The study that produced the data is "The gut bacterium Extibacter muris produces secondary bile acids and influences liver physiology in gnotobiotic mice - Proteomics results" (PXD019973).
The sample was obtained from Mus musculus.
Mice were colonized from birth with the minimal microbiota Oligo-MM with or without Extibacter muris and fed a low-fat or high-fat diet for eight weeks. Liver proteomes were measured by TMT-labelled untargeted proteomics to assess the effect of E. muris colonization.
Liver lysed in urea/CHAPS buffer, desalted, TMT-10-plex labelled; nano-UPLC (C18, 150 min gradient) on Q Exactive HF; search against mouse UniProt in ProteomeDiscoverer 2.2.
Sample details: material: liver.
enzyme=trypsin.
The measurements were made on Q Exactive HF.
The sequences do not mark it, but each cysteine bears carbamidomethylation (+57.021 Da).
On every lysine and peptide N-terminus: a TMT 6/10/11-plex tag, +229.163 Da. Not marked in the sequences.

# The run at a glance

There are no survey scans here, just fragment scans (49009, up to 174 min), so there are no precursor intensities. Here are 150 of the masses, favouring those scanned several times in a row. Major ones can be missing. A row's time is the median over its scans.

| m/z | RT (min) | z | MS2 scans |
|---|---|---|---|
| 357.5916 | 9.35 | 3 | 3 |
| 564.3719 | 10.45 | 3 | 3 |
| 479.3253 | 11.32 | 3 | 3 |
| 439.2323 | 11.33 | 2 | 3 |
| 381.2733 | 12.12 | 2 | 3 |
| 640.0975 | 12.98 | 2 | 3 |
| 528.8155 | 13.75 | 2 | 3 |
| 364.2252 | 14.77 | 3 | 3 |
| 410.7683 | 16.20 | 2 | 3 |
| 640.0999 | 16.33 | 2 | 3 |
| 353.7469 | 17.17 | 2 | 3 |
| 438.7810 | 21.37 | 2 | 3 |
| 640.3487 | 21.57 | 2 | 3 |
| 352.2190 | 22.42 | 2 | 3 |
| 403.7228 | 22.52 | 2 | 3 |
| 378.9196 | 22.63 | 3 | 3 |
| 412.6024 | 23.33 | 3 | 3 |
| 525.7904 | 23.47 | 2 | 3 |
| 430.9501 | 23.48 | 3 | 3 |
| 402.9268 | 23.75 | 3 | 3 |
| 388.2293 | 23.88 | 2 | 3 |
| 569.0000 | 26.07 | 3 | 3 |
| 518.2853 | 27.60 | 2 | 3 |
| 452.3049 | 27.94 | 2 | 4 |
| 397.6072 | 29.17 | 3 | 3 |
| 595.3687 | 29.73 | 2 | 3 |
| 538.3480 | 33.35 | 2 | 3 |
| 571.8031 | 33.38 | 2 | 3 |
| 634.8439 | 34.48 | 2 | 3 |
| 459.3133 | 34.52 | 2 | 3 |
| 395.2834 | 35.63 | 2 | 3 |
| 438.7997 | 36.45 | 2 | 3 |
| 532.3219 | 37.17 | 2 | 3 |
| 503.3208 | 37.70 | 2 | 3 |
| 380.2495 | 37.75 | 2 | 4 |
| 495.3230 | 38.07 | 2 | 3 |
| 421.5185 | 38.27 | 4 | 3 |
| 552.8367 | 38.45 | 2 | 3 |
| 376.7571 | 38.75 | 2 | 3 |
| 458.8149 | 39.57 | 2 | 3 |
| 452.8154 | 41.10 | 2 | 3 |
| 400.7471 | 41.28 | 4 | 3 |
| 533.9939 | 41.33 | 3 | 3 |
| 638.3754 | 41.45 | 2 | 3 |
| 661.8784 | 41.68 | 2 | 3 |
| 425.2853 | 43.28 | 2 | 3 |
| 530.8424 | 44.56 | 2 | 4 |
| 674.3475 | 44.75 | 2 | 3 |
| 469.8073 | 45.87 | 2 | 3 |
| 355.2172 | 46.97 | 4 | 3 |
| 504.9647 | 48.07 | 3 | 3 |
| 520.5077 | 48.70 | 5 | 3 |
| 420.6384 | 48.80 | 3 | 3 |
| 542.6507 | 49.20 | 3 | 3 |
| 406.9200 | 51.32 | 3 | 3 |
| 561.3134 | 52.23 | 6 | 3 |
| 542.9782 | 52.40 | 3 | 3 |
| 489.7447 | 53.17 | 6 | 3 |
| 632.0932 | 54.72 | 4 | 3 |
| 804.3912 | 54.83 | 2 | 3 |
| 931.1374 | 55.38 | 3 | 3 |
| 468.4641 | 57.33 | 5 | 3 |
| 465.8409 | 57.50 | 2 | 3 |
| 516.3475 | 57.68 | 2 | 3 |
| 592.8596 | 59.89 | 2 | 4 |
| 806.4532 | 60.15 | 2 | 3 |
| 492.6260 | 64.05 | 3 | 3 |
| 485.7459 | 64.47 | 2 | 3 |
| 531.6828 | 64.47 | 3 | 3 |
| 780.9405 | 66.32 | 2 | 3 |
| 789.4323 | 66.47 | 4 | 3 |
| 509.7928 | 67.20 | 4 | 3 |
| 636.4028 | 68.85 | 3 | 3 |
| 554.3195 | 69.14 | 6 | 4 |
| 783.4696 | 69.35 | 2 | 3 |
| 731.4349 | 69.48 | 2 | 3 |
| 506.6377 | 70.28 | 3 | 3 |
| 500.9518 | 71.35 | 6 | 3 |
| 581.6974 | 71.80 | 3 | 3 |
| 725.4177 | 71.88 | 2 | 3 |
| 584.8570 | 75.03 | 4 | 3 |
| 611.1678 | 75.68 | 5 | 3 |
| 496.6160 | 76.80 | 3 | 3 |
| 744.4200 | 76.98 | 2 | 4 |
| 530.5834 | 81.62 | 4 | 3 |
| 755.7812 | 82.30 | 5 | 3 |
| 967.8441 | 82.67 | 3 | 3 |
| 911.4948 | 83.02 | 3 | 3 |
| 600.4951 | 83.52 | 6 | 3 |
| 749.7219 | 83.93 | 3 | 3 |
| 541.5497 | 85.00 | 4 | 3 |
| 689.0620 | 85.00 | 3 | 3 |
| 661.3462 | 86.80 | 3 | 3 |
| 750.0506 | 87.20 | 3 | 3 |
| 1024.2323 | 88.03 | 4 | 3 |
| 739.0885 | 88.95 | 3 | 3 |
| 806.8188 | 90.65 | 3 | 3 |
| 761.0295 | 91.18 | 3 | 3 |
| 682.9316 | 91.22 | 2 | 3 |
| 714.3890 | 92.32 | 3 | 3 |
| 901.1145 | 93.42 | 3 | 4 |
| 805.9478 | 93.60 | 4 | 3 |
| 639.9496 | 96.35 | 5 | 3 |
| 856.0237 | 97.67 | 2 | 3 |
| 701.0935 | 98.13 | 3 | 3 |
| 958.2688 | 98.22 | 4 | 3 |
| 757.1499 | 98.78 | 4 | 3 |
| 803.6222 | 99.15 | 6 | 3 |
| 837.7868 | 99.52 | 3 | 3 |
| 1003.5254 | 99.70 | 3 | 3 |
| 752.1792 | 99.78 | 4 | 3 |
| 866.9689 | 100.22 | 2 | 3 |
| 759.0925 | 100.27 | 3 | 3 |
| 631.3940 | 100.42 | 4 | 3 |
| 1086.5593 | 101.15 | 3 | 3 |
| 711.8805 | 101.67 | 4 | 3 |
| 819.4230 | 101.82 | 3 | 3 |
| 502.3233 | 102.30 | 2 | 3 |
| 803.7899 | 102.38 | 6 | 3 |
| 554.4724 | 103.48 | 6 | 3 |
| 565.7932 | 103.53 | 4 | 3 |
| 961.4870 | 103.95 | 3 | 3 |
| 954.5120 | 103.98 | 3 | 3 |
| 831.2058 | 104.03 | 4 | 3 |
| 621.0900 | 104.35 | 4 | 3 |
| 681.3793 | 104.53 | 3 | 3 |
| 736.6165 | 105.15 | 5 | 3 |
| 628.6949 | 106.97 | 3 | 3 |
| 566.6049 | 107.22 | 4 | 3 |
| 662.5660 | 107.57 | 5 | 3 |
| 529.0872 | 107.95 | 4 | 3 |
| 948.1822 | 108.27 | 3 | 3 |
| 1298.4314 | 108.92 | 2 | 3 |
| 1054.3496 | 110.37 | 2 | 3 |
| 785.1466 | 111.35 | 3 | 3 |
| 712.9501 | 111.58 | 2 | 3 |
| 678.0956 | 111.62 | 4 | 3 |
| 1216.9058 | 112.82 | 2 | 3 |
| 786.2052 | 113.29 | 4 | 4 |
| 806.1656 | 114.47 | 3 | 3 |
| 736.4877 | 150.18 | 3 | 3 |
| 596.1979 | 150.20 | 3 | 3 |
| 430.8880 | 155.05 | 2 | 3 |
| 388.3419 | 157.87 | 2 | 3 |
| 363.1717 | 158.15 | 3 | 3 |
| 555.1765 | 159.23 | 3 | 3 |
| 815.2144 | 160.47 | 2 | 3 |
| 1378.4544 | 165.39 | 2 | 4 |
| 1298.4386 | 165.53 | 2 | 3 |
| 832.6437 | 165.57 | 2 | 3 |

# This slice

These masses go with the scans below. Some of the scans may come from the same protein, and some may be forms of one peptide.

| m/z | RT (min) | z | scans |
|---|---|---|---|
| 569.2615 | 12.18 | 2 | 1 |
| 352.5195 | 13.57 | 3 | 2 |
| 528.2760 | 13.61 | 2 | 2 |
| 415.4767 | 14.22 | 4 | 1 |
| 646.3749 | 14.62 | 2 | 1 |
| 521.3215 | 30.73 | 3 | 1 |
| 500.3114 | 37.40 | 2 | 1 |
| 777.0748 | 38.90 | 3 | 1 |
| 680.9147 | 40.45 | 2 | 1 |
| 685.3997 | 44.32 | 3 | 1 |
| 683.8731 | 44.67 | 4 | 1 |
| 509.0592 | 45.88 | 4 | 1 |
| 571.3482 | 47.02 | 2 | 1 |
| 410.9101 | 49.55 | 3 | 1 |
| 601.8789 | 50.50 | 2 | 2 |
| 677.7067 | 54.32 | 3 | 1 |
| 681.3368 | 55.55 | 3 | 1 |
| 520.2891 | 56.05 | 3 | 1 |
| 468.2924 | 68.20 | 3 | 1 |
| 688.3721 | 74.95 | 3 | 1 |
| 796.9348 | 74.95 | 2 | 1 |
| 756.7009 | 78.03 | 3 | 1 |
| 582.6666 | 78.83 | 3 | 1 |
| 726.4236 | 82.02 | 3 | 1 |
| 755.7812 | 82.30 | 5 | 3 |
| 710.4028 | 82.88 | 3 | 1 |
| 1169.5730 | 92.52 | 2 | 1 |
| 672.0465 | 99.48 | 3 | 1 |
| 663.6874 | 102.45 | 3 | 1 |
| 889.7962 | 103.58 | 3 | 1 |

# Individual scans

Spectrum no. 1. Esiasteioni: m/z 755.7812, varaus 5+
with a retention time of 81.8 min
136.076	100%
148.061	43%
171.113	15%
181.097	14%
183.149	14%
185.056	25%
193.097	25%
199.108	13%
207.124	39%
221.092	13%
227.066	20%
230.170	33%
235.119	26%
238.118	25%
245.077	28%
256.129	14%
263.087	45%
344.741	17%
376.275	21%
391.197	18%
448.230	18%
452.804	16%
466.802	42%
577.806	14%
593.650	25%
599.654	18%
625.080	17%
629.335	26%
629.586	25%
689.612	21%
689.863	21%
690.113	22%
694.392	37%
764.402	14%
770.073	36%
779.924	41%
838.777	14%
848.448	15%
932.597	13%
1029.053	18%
Peak labels: 148.061 [y1], 263.087 [y2], 344.741 [b2 2+], 932.597 [b4], 466.802 [b4 2+], 694.392 [b8 2+], 779.924 [b10 2+], 848.448 [b11 2+], 599.654 [b12 3+], 1029.053 [b14 2+], 770.073 [b16 3+], 245.077 [y2-H2O], 171.113 [internal PT-CO], 181.097 [internal PT-H2O], 193.097 [internal GY-CO], 199.108 [internal PT], 207.124 [internal PH-CO], 221.092 [internal GY], 235.119 [internal PH], 238.118 [internal PTG-H2O], 256.129 [internal PTG], 448.230 [internal NPHV], 136.076 [immonium Y], 230.170 [cleaved tag]
Candidate: TKPFPWGDGNHTLFHNPHVNPLPTGYEDE [good]
Source protein: Cytochrome c oxidase subunit 6A1, mitochondrial (Cox6a1, P43024)

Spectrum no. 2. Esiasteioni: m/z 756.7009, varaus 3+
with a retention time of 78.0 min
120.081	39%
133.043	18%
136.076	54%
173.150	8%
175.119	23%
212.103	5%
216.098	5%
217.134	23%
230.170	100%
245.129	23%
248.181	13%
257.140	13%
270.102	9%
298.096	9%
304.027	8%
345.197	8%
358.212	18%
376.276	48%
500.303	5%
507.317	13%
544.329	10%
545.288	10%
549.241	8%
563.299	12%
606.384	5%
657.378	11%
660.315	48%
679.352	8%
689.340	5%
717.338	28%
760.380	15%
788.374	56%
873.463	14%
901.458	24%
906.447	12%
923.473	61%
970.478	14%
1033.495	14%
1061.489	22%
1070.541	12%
Peak labels: 175.119 [y1], 679.352 [y5], 923.473 [y7], 1070.541 [y8], 545.288 [b4], 660.315 [b5], 717.338 [b6], 788.374 [b7], 901.458 [b8], 1061.489 [b9], 549.241 [y4-NH3], 906.447 [y7-NH3], 689.340 [a6], 760.380 [a7], 873.463 [a8], 1033.495 [a9], 217.134 [internal FP-CO], 245.129 [internal FP], 270.102 [internal CH-CO], 298.096 [internal CH], 358.212 [internal PFL], 120.081 [immonium F], 133.043 [immonium C(cam)], 136.076 [immonium Y], 230.170 [cleaved tag]
Candidate: GGNSN(deam)GALCHFPFLYNNR [firm]
Source protein: Fibronectin (Fn1, P11276)

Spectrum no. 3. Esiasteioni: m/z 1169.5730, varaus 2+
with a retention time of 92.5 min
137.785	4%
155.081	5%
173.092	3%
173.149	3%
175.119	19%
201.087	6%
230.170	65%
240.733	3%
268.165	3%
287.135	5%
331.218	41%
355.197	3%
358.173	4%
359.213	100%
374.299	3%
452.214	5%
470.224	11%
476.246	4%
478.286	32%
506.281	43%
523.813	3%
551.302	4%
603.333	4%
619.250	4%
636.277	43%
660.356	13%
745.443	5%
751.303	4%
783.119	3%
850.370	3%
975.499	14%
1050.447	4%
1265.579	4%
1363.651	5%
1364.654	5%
Peak labels: 175.119 [y1], 476.246 [y4], 636.277 [y5], 751.303 [y6], 850.370 [y7], 1050.447 [y9], 1363.651 [y12], 359.213 [b1], 506.281 [b2], 603.333 [b3], 660.356 [b4], 975.499 [b7], 287.135 [y2-NH3], 358.173 [y3-NH3], 619.250 [y5-NH3], 331.218 [a1], 478.286 [a2], 155.081 [internal PG], 173.092 [internal TA], 201.087 [internal AE], 268.165 [internal PGL], 355.197 [internal PGLS], 470.224 [internal PGLSD], 230.170 [cleaved tag], 1364.654 [y12 isotope]
Candidate: EFPGLSDVTIAEVDCTAER [firm]
Source protein: Thioredoxin domain-containing protein 5 (Txndc5, Q91W90)

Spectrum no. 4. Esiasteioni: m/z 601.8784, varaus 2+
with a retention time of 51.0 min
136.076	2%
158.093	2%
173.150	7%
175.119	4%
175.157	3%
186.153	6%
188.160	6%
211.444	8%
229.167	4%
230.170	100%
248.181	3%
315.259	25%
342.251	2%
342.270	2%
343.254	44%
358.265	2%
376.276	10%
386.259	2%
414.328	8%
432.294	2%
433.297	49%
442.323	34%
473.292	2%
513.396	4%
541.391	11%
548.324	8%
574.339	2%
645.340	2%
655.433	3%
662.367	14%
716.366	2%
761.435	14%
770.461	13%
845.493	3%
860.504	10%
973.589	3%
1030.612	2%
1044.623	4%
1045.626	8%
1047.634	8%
Peak labels: 376.276 [y1], 433.297 [y2], 548.324 [y3], 662.367 [y4], 761.435 [y5], 860.504 [y6], 343.254 [b1], 442.323 [b2], 541.391 [b3], 655.433 [b4], 770.461 [b5], 358.265 [y1-H2O], 645.340 [y4-NH3], 315.259 [a1], 414.328 [a2], 513.396 [a3], 230.170 [cleaved tag]
Candidate: LVVNDGK [firm]
Source protein: Adenosine 5'-monophosphoramidase HINT2 (Hint2, Q9D0S9)

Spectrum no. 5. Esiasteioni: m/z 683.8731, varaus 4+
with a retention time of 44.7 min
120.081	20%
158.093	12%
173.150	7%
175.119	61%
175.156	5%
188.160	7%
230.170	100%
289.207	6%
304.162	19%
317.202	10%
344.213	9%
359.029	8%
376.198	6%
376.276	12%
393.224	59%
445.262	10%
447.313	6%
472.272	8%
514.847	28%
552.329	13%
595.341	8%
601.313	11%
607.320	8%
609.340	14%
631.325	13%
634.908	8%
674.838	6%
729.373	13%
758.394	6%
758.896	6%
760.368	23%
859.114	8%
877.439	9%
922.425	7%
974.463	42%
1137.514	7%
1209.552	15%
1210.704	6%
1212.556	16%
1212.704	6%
Peak labels: 175.119 [y1], 304.162 [y2], 758.394 [y10 2+], 344.213 [b1], 472.272 [b2], 601.313 [b3], 729.373 [b4], 609.340 [b6 2+], 158.093 [y1-NH3], 230.170 [cleaved tag], 758.896 [y10 2+ isotope]
Candidate: NQEQMKPLEEKQEEER [good]
Source protein: 26S proteasome regulatory subunit 4 (Psmc1, P62192)

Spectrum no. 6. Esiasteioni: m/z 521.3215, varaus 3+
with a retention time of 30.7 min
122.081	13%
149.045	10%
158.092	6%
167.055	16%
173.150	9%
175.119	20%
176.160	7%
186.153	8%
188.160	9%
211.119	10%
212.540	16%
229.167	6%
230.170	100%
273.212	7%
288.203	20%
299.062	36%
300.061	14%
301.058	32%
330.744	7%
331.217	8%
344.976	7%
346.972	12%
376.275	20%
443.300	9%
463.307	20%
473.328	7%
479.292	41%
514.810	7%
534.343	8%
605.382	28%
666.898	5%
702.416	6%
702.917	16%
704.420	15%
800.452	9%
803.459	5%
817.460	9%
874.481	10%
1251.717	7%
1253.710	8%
Peak labels: 376.275 [y1], 463.307 [y2], 534.343 [y3], 605.382 [y4], 817.460 [y6], 874.481 [y7], 331.217 [b1], 479.292 [b5 2+], 514.810 [b6 2+], 230.170 [cleaved tag]
Candidate: TKGPDAASK [firm]
Source protein: 26S proteasome regulatory subunit 4 (Psmc1, P62192)

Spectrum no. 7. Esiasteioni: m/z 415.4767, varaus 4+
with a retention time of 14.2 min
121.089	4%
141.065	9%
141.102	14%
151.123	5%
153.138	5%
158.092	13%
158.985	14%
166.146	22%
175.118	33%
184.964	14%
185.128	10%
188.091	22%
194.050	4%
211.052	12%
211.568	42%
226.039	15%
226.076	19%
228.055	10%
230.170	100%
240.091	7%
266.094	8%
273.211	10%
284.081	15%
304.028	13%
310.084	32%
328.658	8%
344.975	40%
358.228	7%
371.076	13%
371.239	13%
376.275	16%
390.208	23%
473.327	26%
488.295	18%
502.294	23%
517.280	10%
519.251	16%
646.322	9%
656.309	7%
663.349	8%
Peak labels: 175.118 [y1], 390.208 [y3], 519.251 [y4], 656.309 [y5], 328.658 [y5 2+], 517.280 [b3], 646.322 [b4], 502.294 [b5 2+], 158.092 [y1-NH3], 230.170 [cleaved tag]
Candidate: GETEKHESQR [firm]
Source protein: Hematopoietic lineage cell-specific protein (Hcls1, P49710)

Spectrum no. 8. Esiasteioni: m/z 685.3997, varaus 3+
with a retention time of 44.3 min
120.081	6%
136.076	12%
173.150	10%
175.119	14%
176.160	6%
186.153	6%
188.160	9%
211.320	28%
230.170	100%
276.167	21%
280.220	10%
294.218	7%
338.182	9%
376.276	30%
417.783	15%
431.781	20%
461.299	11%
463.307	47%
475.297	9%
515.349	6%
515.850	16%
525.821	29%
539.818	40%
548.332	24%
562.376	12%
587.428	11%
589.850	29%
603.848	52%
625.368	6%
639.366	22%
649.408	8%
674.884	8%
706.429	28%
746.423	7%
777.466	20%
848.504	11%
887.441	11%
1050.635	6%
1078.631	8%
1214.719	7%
Peak labels: 376.276 [y1], 463.307 [y2], 562.376 [y3], 649.408 [y4], 706.429 [y5], 777.466 [y6], 848.504 [y7], 587.428 [b1], 294.218 [b1 2+], 431.781 [b3 2+], 475.297 [b4 2+], 1078.631 [b5], 539.818 [b5 2+], 603.848 [b6 2+], 639.366 [b7 2+], 674.884 [b8 2+], 1050.635 [a5], 120.081 [immonium F], 230.170 [cleaved tag]
Candidate: KFQSEQAAGSVSK [firm]
Source protein: Mitochondrial fission 1 protein (Fis1, Q9CQ92)

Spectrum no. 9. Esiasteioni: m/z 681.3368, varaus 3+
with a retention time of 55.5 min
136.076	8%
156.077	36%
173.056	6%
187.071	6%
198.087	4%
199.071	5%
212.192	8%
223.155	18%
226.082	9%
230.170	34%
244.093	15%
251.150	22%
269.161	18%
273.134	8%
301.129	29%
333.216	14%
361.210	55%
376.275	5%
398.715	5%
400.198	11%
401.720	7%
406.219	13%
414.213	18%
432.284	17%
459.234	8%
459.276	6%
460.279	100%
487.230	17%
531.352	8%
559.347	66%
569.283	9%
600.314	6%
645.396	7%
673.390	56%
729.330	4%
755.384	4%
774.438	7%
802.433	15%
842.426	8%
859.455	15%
Peak labels: 156.077 [y1], 269.161 [y2], 406.219 [y3], 569.283 [y4], 755.384 [y6], 361.210 [b1], 460.279 [b2], 559.347 [b3], 673.390 [b4], 802.433 [b5], 859.455 [b6], 251.150 [y2-H2O], 842.426 [b6-NH3], 333.216 [a1], 432.284 [a2], 531.352 [a3], 645.396 [a4], 774.438 [a5], 173.056 [internal DG], 187.071 [internal EG], 226.082 [internal NE-H2O], 244.093 [internal NE], 273.134 [internal YH-CO], 301.129 [internal YH], 400.198 [internal VYH], 414.213 [internal YHI], 487.230 [internal SVYH], 136.076 [immonium Y], 230.170 [cleaved tag]
Candidate: MVVNEGADGGQSVYHIH [firm]
Source protein: Adenosine 5'-monophosphoramidase HINT1 (Hint1, P70349)

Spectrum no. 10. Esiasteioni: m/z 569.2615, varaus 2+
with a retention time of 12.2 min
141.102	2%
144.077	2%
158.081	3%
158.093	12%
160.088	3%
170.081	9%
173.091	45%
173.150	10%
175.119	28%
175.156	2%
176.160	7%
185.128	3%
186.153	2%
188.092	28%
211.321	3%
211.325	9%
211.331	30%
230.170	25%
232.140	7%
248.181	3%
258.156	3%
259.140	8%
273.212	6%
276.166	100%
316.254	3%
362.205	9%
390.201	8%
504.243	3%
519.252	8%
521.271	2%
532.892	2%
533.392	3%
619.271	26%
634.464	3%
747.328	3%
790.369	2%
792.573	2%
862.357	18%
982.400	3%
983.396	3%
Peak labels: 175.119 [y1], 276.166 [y2], 519.252 [y4], 390.201 [b1], 504.243 [b2], 619.271 [b3], 747.328 [b4], 862.357 [b5], 158.093 [y1-NH3], 258.156 [y2-H2O], 259.140 [y2-NH3], 362.205 [a1], 230.170 [cleaved tag]
Candidate: CNDQDTR [firm]
Source protein: Fibronectin (Fn1, P11276)

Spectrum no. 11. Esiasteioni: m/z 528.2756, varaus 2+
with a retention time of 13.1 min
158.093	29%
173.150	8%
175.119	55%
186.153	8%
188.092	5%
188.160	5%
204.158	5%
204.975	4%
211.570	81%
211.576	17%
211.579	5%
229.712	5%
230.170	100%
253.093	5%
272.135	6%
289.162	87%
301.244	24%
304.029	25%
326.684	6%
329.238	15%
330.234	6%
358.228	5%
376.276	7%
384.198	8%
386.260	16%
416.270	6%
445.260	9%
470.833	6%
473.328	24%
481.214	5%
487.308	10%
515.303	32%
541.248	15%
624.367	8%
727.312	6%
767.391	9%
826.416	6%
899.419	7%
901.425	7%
Peak labels: 175.119 [y1], 289.162 [y3], 541.248 [y5], 727.312 [y7], 329.238 [b1], 386.260 [b2], 515.303 [b3], 326.684 [b4 2+], 767.391 [b5], 384.198 [b5 2+], 158.093 [y1-NH3], 272.135 [y3-NH3], 301.244 [a1], 487.308 [a3], 253.093 [internal HN(deam)], 230.170 [cleaved tag]
Candidate: VGEHN(deam)GGR [firm]
Source protein: Thioredoxin domain-containing protein 5 (Txndc5, Q91W90)

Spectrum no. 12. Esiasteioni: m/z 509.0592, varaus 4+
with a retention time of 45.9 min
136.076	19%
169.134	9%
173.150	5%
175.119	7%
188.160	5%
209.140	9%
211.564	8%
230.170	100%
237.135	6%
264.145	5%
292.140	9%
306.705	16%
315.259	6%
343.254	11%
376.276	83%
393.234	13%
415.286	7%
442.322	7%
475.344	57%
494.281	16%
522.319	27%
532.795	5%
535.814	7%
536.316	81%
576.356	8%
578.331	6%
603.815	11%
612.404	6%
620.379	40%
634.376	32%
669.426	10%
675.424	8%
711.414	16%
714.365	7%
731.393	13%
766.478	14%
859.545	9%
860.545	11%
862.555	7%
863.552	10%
Peak labels: 376.276 [y1], 475.344 [y2], 612.404 [y3], 306.705 [y3 2+], 669.426 [y4], 766.478 [y5], 393.234 [b1], 494.281 [b2], 714.365 [b4], 536.316 [b5 2+], 634.376 [b7 2+], 711.414 [b9 2+], 209.140 [internal HV-CO], 237.135 [internal HV], 292.140 [internal PGH], 415.286 [internal GK], 136.076 [immonium Y], 230.170 [cleaved tag]
Candidate: YTYGKPVPGHVK [firm]
Source protein: Murinoglobulin-1 (Mug1, P28665)

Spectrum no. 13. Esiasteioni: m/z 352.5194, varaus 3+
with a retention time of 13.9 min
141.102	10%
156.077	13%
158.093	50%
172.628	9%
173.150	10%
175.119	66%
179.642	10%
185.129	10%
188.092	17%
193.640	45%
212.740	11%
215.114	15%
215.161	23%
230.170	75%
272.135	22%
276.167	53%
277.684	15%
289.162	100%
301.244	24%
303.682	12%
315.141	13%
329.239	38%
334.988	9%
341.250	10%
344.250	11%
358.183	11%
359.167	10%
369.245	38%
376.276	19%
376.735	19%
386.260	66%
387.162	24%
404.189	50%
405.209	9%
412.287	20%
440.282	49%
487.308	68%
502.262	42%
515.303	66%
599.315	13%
The same neutral mass as scan 11, in a different charge state. Recurring here: that scan's b1, b2, b3, y1 and y3.
Peak labels: 175.119 [y1], 289.162 [y3], 404.189 [y4], 329.239 [b1], 386.260 [b2], 515.303 [b3], 158.093 [y1-NH3], 215.114 [y2-NH3], 272.135 [y3-NH3], 387.162 [y4-NH3], 301.244 [a1], 487.308 [a3], 230.170 [cleaved tag]
Candidate: VGEHN(deam)GGR [firm]
Source protein: Thioredoxin domain-containing protein 5 (Txndc5, Q91W90)

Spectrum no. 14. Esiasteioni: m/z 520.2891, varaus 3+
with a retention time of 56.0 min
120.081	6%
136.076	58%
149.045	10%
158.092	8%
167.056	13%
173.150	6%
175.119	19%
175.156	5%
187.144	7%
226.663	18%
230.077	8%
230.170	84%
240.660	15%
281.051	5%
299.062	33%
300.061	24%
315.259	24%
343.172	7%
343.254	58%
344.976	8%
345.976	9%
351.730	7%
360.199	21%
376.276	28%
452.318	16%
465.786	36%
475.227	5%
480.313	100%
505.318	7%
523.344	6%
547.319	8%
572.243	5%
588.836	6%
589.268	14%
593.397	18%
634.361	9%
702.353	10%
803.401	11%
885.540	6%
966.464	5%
Peak labels: 175.119 [y1], 360.199 [y3], 475.227 [y4], 589.268 [y5], 702.353 [y6], 803.401 [y7], 966.464 [y8], 343.254 [b1], 480.313 [b2], 240.660 [b2 2+], 593.397 [b3], 158.092 [y1-NH3], 343.172 [y3-NH3], 572.243 [y5-NH3], 315.259 [a1], 452.318 [a2], 230.077 [internal ND], 136.076 [immonium Y], 230.170 [cleaved tag]
Candidate: IHLYTLNDNAR [firm]
Source protein: Fibronectin (Fn1, P11276)

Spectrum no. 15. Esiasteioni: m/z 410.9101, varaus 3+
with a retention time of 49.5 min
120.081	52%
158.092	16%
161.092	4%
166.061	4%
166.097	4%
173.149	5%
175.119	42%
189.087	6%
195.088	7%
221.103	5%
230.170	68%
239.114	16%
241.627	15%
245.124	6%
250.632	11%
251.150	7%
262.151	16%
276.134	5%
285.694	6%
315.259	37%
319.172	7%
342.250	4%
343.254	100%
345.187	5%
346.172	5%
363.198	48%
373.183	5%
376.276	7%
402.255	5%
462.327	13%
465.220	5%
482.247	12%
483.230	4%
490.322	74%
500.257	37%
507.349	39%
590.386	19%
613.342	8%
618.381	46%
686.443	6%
Peak labels: 175.119 [y1], 262.151 [y2], 363.198 [y3], 500.257 [y4], 250.632 [y4 2+], 613.342 [y5], 343.254 [b1], 490.322 [b2], 618.381 [b3], 158.092 [y1-NH3], 245.124 [y2-NH3], 345.187 [y3-H2O], 346.172 [y3-NH3], 482.247 [y4-H2O], 483.230 [y4-NH3], 241.627 [y4-H2O 2+], 315.259 [a1], 462.327 [a2], 590.386 [a3], 161.092 [internal TS-CO], 189.087 [internal TS], 221.103 [internal HT-H2O], 239.114 [internal HT], 251.150 [internal IH], 276.134 [internal FQ], 120.081 [immonium F], 230.170 [cleaved tag]
Candidate: IFQIHTSR [firm]
Source protein: 26S proteasome regulatory subunit 4 (Psmc1, P62192)

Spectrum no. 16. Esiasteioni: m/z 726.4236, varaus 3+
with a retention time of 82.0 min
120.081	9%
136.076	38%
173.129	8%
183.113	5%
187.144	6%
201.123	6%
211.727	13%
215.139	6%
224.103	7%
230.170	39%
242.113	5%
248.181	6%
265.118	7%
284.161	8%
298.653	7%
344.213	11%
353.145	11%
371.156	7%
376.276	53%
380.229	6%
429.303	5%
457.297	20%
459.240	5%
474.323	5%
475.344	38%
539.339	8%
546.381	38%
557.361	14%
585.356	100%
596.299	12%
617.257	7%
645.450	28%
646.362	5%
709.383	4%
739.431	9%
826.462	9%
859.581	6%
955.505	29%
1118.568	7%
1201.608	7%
Peak labels: 376.276 [y1], 475.344 [y2], 546.381 [y3], 645.450 [y4], 859.581 [y6], 344.213 [b1], 457.297 [b2], 585.356 [b3], 739.431 [b5], 826.462 [b6], 955.505 [b7], 1118.568 [b8], 1201.608 [b9-H2O], 429.303 [a2], 557.361 [a3], 173.129 [internal TV-CO], 183.113 [internal TV-H2O], 187.144 [internal TL-CO], 201.123 [internal TV], 215.139 [internal TL], 224.103 [internal PGS-H2O], 242.113 [internal PGS], 265.118 [internal YT], 371.156 [internal PGSE], 136.076 [immonium Y], 230.170 [cleaved tag]
Candidate: NLQPGSEYTVTLVAVK [firm]
Source protein: Fibronectin (Fn1, P11276)

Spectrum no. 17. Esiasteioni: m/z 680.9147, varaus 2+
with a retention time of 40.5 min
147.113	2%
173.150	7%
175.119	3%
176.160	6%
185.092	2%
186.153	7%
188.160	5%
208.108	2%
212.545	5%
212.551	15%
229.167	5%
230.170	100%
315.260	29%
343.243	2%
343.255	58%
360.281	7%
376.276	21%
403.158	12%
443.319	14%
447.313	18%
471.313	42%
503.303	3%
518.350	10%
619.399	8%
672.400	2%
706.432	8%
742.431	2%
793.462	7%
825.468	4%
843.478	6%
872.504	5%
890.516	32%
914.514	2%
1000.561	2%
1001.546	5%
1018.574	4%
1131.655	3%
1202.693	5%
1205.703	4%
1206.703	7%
Peak labels: 376.276 [y1], 447.313 [y2], 518.350 [y3], 619.399 [y4], 706.432 [y5], 793.462 [y6], 890.516 [y7], 1018.574 [y8], 343.255 [b1], 471.313 [b2], 742.431 [b5], 843.478 [b6], 914.514 [b7], 872.504 [y7-H2O], 1000.561 [y8-H2O], 1001.546 [y8-NH3], 825.468 [b6-H2O], 315.260 [a1], 443.319 [a2], 672.400 [parent-NH3 2+], 185.092 [internal PS], 230.170 [cleaved tag]
Candidate: LQPSSTAAK [firm]
Source protein: Corrinoid adenosyltransferase MMAB (Mmab, Q9D273)

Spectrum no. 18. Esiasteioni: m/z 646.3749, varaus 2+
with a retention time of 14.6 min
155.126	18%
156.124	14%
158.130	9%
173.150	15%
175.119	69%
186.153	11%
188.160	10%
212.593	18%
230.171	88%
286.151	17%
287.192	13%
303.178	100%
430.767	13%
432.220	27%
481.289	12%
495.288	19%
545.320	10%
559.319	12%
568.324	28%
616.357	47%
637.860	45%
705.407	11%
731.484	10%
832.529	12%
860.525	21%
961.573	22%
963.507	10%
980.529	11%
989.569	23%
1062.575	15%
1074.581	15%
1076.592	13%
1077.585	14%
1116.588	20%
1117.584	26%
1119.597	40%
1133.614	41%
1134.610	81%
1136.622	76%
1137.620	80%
Peak labels: 175.119 [y1], 303.178 [y2], 432.220 [y3], 287.192 [b1], 731.484 [b3], 860.525 [b4], 430.767 [b4 2+], 989.569 [b5], 495.288 [b5 2+], 559.319 [b6 2+], 286.151 [y2-NH3], 832.529 [a4], 961.573 [a5], 637.860 [parent-NH3 2+], 230.171 [cleaved tag]
Candidate: GSKEEQR [firm]
Source protein: Mitochondrial fission 1 protein (Fis1, Q9CQ92)

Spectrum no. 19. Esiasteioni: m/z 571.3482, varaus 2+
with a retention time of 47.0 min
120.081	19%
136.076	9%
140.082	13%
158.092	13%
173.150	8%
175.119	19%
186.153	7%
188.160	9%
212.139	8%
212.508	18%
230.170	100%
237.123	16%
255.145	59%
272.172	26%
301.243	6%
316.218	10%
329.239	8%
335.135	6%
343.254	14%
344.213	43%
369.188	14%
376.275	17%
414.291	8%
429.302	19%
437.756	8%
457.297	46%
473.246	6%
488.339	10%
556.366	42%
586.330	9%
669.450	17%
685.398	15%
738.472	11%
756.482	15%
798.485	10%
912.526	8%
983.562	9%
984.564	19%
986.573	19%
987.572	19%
Peak labels: 175.119 [y1], 272.172 [y2], 473.246 [y4], 586.330 [y5], 685.398 [y6], 798.485 [y7], 344.213 [b1], 457.297 [b2], 556.366 [b3], 669.450 [b4], 756.482 [b5], 158.092 [y1-NH3], 255.145 [y2-NH3], 369.188 [y3-NH3], 738.472 [b5-H2O], 316.218 [a1], 429.302 [a2], 230.170 [cleaved tag]
Candidate: NIVLSNPR [firm]
Source protein: Enoyl-CoA hydratase domain-containing protein 3, mitochondrial (Echdc3, Q9D7J9)

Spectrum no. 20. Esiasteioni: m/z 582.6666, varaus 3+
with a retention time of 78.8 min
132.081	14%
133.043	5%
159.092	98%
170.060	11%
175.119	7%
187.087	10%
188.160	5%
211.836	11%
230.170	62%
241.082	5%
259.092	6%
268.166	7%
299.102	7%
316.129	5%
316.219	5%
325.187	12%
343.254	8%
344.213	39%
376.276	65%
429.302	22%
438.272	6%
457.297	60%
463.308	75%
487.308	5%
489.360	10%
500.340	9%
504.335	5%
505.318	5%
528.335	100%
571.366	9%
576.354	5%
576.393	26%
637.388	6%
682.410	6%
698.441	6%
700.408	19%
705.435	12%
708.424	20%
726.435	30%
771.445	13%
Peak labels: 376.276 [y1], 463.308 [y2], 576.393 [y3], 705.435 [y4], 344.213 [b1], 457.297 [b2], 528.335 [b3], 726.435 [b5], 708.424 [b5-H2O], 316.219 [a1], 429.302 [a2], 500.340 [a3], 698.441 [a5], 241.082 [internal EE-H2O], 259.092 [internal EE], 316.129 [internal WE], 159.092 [immonium W], 230.170 [cleaved tag]
Candidate: NLAPTWEELSK [firm]
Source protein: Thioredoxin domain-containing protein 5 (Txndc5, Q91W90)
Looks chimeric with: LVEEAIQCAEK, charge 3, m/z 583.33; its peaks: 505.318 [y2], 571.366 [b3], 576.354 [y3], 700.408 [b4], 771.445 [b5]

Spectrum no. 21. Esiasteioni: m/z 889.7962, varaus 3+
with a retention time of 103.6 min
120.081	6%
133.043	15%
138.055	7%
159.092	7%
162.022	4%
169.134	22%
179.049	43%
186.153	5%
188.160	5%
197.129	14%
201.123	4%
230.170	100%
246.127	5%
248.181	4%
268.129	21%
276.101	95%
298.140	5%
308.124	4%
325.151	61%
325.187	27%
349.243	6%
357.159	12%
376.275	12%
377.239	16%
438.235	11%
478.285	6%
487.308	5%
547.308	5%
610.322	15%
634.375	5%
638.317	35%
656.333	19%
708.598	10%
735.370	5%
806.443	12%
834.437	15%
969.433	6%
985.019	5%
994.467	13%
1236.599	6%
Peak labels: 179.049 [y1], 276.101 [y2], 377.239 [b1], 478.285 [b2], 638.317 [b3], 735.370 [b4], 834.437 [b5], 994.467 [b6], 1236.599 [b8], 985.019 [b12 2+], 357.159 [y3-H2O], 349.243 [a1], 610.322 [a3], 806.443 [a5], 325.187 [internal PVQ], 634.375 [internal FEK], 120.081 [immonium F], 133.043 [immonium C(cam)], 230.170 [cleaved tag]
Candidate: FTCPVCLEVFEKPVQVPC [firm]
Source protein: E3 ubiquitin-protein ligase RNF114 (Rnf114, Q9ET26)

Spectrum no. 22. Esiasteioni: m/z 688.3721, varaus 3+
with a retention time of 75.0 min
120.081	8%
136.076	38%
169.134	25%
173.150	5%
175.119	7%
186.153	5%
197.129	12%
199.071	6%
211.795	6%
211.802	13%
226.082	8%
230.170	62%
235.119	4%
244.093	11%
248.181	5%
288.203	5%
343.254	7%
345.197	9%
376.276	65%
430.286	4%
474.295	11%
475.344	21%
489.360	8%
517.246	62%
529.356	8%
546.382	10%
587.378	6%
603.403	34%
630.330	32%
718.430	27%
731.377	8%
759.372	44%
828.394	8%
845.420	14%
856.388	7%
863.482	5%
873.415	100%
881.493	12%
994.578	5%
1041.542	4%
Peak labels: 376.276 [y1], 475.344 [y2], 546.382 [y3], 603.403 [y4], 718.430 [y5], 881.493 [y6], 994.578 [y7], 345.197 [b1], 517.246 [b3], 630.330 [b4], 759.372 [b5], 873.415 [b6], 529.356 [y3-NH3], 856.388 [b6-NH3], 731.377 [a5], 845.420 [a6], 169.134 [internal PV-CO], 197.129 [internal PV], 226.082 [internal EN-H2O], 244.093 [internal EN], 136.076 [immonium Y], 230.170 [cleaved tag]
Candidate: DGDLENPVLYN(deam)GAVK [firm]
Source protein: Endoplasmic reticulum resident protein 29 (Erp29, P57759)

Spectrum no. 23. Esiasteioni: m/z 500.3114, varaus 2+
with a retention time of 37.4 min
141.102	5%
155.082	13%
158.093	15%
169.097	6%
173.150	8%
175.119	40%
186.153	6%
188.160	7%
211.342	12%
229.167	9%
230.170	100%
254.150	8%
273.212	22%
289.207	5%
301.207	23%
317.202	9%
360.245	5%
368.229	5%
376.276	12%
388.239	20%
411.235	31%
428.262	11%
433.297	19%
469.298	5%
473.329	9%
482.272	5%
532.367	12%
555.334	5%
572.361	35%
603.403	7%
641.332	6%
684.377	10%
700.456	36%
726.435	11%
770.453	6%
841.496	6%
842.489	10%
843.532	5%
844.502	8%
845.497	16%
Peak labels: 175.119 [y1], 428.262 [y4], 317.202 [b1], 388.239 [b2], 572.361 [b4], 726.435 [b6], 158.093 [y1-NH3], 411.235 [y4-NH3], 482.272 [y5-NH3], 289.207 [a1], 360.245 [a2], 473.329 [a3], 254.150 [internal PGV], 230.170 [cleaved tag]
Candidate: SALAPGVR [firm]
Source protein: E3 ubiquitin-protein ligase RNF114 (Rnf114, Q9ET26)

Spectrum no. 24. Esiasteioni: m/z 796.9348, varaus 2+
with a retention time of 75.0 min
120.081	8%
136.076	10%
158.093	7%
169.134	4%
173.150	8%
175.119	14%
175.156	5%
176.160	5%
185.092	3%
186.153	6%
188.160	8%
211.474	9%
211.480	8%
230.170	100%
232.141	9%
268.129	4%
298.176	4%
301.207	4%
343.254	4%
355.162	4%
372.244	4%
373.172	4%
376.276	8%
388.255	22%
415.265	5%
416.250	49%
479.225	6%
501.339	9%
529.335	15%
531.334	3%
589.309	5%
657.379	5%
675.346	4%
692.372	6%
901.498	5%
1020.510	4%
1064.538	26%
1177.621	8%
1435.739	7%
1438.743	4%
Peak labels: 175.119 [y1], 692.372 [y6], 1064.538 [y10], 1177.621 [y11], 589.309 [y11 2+], 416.250 [b1], 529.335 [b2], 901.498 [b6], 158.093 [y1-NH3], 479.225 [y4-NH3], 675.346 [y6-NH3], 388.255 [a1], 501.339 [a2], 185.092 [internal PS], 298.176 [internal LPS], 373.172 [internal PSTS], 136.076 [immonium Y], 230.170 [cleaved tag]
Candidate: WLPSTSPVTGYR [good]
Source protein: Fibronectin (Fn1, P11276)

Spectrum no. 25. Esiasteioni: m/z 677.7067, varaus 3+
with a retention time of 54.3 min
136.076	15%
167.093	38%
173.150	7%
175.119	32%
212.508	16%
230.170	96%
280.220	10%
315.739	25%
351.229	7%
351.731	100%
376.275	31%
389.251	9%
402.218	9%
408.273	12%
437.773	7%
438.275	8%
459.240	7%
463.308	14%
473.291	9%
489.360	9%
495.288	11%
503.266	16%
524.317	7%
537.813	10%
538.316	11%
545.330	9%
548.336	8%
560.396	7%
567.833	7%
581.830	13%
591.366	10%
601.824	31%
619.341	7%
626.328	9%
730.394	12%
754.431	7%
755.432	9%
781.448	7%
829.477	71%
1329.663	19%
Peak labels: 175.119 [y1], 389.251 [y3], 619.341 [y5], 829.477 [y7], 1329.663 [y12], 351.731 [b2 2+], 601.824 [b7 2+], 230.170 [cleaved tag]
Candidate: KDPSSNDPLTETIR [good]
Source protein: Murinoglobulin-1 (Mug1, P28665)

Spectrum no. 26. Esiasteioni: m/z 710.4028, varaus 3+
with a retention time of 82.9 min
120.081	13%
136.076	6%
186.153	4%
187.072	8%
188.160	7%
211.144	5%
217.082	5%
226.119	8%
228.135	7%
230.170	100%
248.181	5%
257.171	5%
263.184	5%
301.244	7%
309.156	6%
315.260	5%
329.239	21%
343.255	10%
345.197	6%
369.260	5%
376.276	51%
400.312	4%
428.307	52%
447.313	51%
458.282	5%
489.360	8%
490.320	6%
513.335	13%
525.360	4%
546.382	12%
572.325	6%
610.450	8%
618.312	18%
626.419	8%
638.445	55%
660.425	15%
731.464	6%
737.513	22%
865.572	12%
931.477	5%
Peak labels: 376.276 [y1], 447.313 [y2], 546.382 [y3], 660.425 [y4], 731.464 [y5], 329.239 [b1], 428.307 [b2], 525.360 [b3], 638.445 [b4], 737.513 [b5], 865.572 [b6], 301.244 [a1], 400.312 [a2], 610.450 [a4], 187.072 [internal GE], 211.144 [internal PL], 217.082 [internal TD], 228.135 [internal VQ], 230.170 [cleaved tag]
Candidate: VVPLVQMGETDANVAK [firm]
Source protein: Corrinoid adenosyltransferase MMAB (Mmab, Q9D273)

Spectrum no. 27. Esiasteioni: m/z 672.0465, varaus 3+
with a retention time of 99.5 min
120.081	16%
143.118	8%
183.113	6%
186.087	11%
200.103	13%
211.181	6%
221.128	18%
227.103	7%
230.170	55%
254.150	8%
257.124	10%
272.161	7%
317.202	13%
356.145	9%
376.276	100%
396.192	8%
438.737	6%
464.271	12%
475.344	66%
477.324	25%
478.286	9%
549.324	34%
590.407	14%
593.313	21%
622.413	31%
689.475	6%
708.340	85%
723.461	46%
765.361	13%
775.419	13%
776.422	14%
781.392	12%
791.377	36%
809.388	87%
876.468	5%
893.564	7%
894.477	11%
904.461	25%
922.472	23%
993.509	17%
Peak labels: 376.276 [y1], 475.344 [y2], 622.413 [y3], 723.461 [y4], 893.564 [y6], 317.202 [b1], 464.271 [b2], 593.313 [b3], 708.340 [b4], 809.388 [b5], 922.472 [b6], 993.509 [b7], 791.377 [b5-H2O], 904.461 [b6-H2O], 781.392 [a5], 894.477 [a6], 186.087 [internal QG], 200.103 [internal AQ], 254.150 [internal GIT-H2O], 257.124 [internal AQG], 272.161 [internal GIT], 120.081 [immonium F], 230.170 [cleaved tag]
Candidate: SFEDTIAQGITFVK [firm]
Source protein: Thioredoxin domain-containing protein 5 (Txndc5, Q91W90)

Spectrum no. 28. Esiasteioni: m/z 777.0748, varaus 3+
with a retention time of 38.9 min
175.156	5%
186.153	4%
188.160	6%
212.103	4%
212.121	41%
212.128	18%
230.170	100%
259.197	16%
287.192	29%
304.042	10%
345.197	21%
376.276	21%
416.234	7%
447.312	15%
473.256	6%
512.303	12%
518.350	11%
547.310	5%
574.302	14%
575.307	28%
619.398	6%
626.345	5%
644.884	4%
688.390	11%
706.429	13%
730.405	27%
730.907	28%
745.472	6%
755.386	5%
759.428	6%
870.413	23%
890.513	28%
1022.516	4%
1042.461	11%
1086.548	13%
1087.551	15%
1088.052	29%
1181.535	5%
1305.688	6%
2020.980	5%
Against scan 17, the neutral mass is about 968.39 Da heavier. Shared peaks include scan 17's y1, y2, y3, y4, y5 and y7.
Peak labels: 376.276 [y1], 447.312 [y2], 518.350 [y3], 619.398 [y4], 706.429 [y5], 890.513 [y7], 730.405 [y12 2+], 287.192 [b1], 512.303 [b3], 626.345 [b5], 755.386 [b6], 870.413 [b7], 1042.461 [b9], 1181.535 [b10-NH3], 259.197 [a1], 230.170 [cleaved tag], 730.907 [y12 2+ isotope]
Candidate: GPQGGEDGDRLQPSSTAAK [firm]
Source protein: Corrinoid adenosyltransferase MMAB (Mmab, Q9D273)

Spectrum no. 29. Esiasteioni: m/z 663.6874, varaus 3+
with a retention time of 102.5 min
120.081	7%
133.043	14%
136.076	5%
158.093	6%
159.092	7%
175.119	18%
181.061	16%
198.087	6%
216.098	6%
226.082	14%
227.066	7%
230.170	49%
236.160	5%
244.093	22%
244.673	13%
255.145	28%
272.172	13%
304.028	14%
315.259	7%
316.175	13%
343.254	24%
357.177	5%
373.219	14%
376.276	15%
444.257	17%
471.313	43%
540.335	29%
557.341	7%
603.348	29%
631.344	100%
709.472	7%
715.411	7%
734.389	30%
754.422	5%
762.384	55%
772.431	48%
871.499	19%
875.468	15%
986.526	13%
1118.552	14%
Peak labels: 175.119 [y1], 272.172 [y2], 373.219 [y3], 444.257 [y4], 557.341 [y5], 715.411 [y7], 772.431 [y8], 871.499 [y9], 986.526 [y10], 343.254 [b1], 471.313 [b2], 631.344 [b3], 762.384 [b4], 875.468 [b5], 1118.552 [b7], 158.093 [y1-NH3], 255.145 [y2-NH3], 754.422 [y8-H2O], 315.259 [a1], 603.348 [a3], 734.389 [a4], 198.087 [internal GSA-H2O], 216.098 [internal GSA], 244.093 [internal QD], 357.177 [internal LQD], 133.043 [immonium C(cam)], 230.170 [cleaved tag]
Candidate: IQCMLQDVGSALATPR [firm]
Source protein: Corrinoid adenosyltransferase MMAB (Mmab, Q9D273)

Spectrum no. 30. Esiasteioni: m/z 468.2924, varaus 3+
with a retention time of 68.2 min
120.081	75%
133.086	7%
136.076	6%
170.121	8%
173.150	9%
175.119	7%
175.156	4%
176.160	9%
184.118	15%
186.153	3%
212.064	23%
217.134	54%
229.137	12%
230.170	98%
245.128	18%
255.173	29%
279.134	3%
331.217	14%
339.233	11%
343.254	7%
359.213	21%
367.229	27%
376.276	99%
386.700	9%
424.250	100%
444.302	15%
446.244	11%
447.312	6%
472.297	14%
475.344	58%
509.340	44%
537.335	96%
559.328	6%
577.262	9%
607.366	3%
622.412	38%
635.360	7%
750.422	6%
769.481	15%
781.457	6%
Peak labels: 376.276 [y1], 475.344 [y2], 622.412 [y3], 769.481 [y4], 367.229 [b1], 184.118 [b1 2+], 424.250 [b2], 537.335 [b3], 781.457 [b5], 339.233 [a1], 509.340 [a3], 217.134 [internal PF-CO], 245.128 [internal PF], 120.081 [immonium F], 230.170 [cleaved tag]
Candidate: HGIPFFVK [firm]
Source protein: Murinoglobulin-1 (Mug1, P28665) (or a close relative)

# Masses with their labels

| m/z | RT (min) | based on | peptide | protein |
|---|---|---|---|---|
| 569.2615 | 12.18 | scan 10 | CNDQDTR | Fn1 |
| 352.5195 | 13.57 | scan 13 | VGEHN(deam)GGR | Txndc5 |
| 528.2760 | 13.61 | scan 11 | VGEHN(deam)GGR | Txndc5 |
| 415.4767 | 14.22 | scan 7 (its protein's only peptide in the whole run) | GETEKHESQR | Hcls1 (rests on one peptide) |
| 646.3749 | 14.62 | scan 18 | GSKEEQR | Fis1 |
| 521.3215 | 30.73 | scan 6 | TKGPDAASK | Psmc1 |
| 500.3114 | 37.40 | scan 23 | SALAPGVR | Rnf114 |
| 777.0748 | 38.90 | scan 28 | GPQGGEDGDRLQPSSTAAK | Mmab |
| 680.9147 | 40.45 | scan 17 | LQPSSTAAK | Mmab |
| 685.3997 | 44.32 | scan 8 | KFQSEQAAGSVSK | Fis1 |
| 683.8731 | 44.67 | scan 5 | NQEQMKPLEEKQEEER | Psmc1 |
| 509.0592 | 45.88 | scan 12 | YTYGKPVPGHVK | Mug1 |
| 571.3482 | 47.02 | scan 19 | NIVLSNPR | Echdc3 |
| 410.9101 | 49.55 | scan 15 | IFQIHTSR | Psmc1 |
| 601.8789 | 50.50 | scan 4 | LVVNDGK | Hint2 |
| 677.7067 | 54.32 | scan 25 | KDPSSNDPLTETIR | Mug1 |
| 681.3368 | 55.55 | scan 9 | MVVNEGADGGQSVYHIH | Hint1 |
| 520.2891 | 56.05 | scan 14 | IHLYTLNDNAR | Fn1 |
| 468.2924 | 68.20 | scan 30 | HGIPFFVK | Mug1 (or a close relative) |
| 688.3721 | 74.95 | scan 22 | DGDLENPVLYN(deam)GAVK | Erp29 |
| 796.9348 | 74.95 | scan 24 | WLPSTSPVTGYR | Fn1 |
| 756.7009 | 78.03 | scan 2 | GGNSN(deam)GALCHFPFLYNNR | Fn1 |
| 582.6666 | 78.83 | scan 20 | NLAPTWEELSK | Txndc5 |
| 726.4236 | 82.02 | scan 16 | NLQPGSEYTVTLVAVK | Fn1 |
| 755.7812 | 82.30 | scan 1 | TKPFPWGDGNHTLFHNPHVNPLPTGYEDE | Cox6a1 |
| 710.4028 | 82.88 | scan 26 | VVPLVQMGETDANVAK | Mmab |
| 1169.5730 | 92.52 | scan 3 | EFPGLSDVTIAEVDCTAER | Txndc5 |
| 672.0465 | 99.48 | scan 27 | SFEDTIAQGITFVK | Txndc5 |
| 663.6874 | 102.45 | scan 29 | IQCMLQDVGSALATPR | Mmab |
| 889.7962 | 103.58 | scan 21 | FTCPVCLEVFEKPVQVPC | Rnf114 |

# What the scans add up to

- Scans 2, 10, 14, 16 and 24: 5 peptides of Fibronectin (Fn1, P11276). These scans cover residues 232-238, 412-429, 1054-1069, 1652-1663 and 1971-1981 of its 2477 residues.
- Scans 3, 11, 13, 20 and 27: 4 peptides of Thioredoxin domain-containing protein 5 (Txndc5, Q91W90). These scans cover residues 316-329, 340-350, 352-370 and 393-400 of its 417 residues.
- Scans 5, 6 and 15: 3 peptides of 26S proteasome regulatory subunit 4 (Psmc1, P62192). These scans cover residues 40-48, 81-96 and 364-371 of its 440 residues.
- Scans 8 and 18: 2 peptides of Mitochondrial fission 1 protein (Fis1, Q9CQ92). These scans cover residues 20-32 and 65-71 of its 152 residues.
- Scans 12, 25 and 30: 3 peptides of Murinoglobulin-1 (Mug1, P28665). These scans cover residues 254-265, 351-358 and 721-734 of its 1476 residues. 1 of the peptides could also come from a close relative.
- Scans 17, 26, 28 and 29: 4 peptides of Corrinoid adenosyltransferase MMAB (Mmab, Q9D273). These scans cover residues 30-48, 111-126 and 190-205 of its 237 residues.
- Scans 21 and 23: 2 peptides of E3 ubiquitin-protein ligase RNF114 (Rnf114, Q9ET26). These scans cover residues 28-45 and 70-77 of its 229 residues.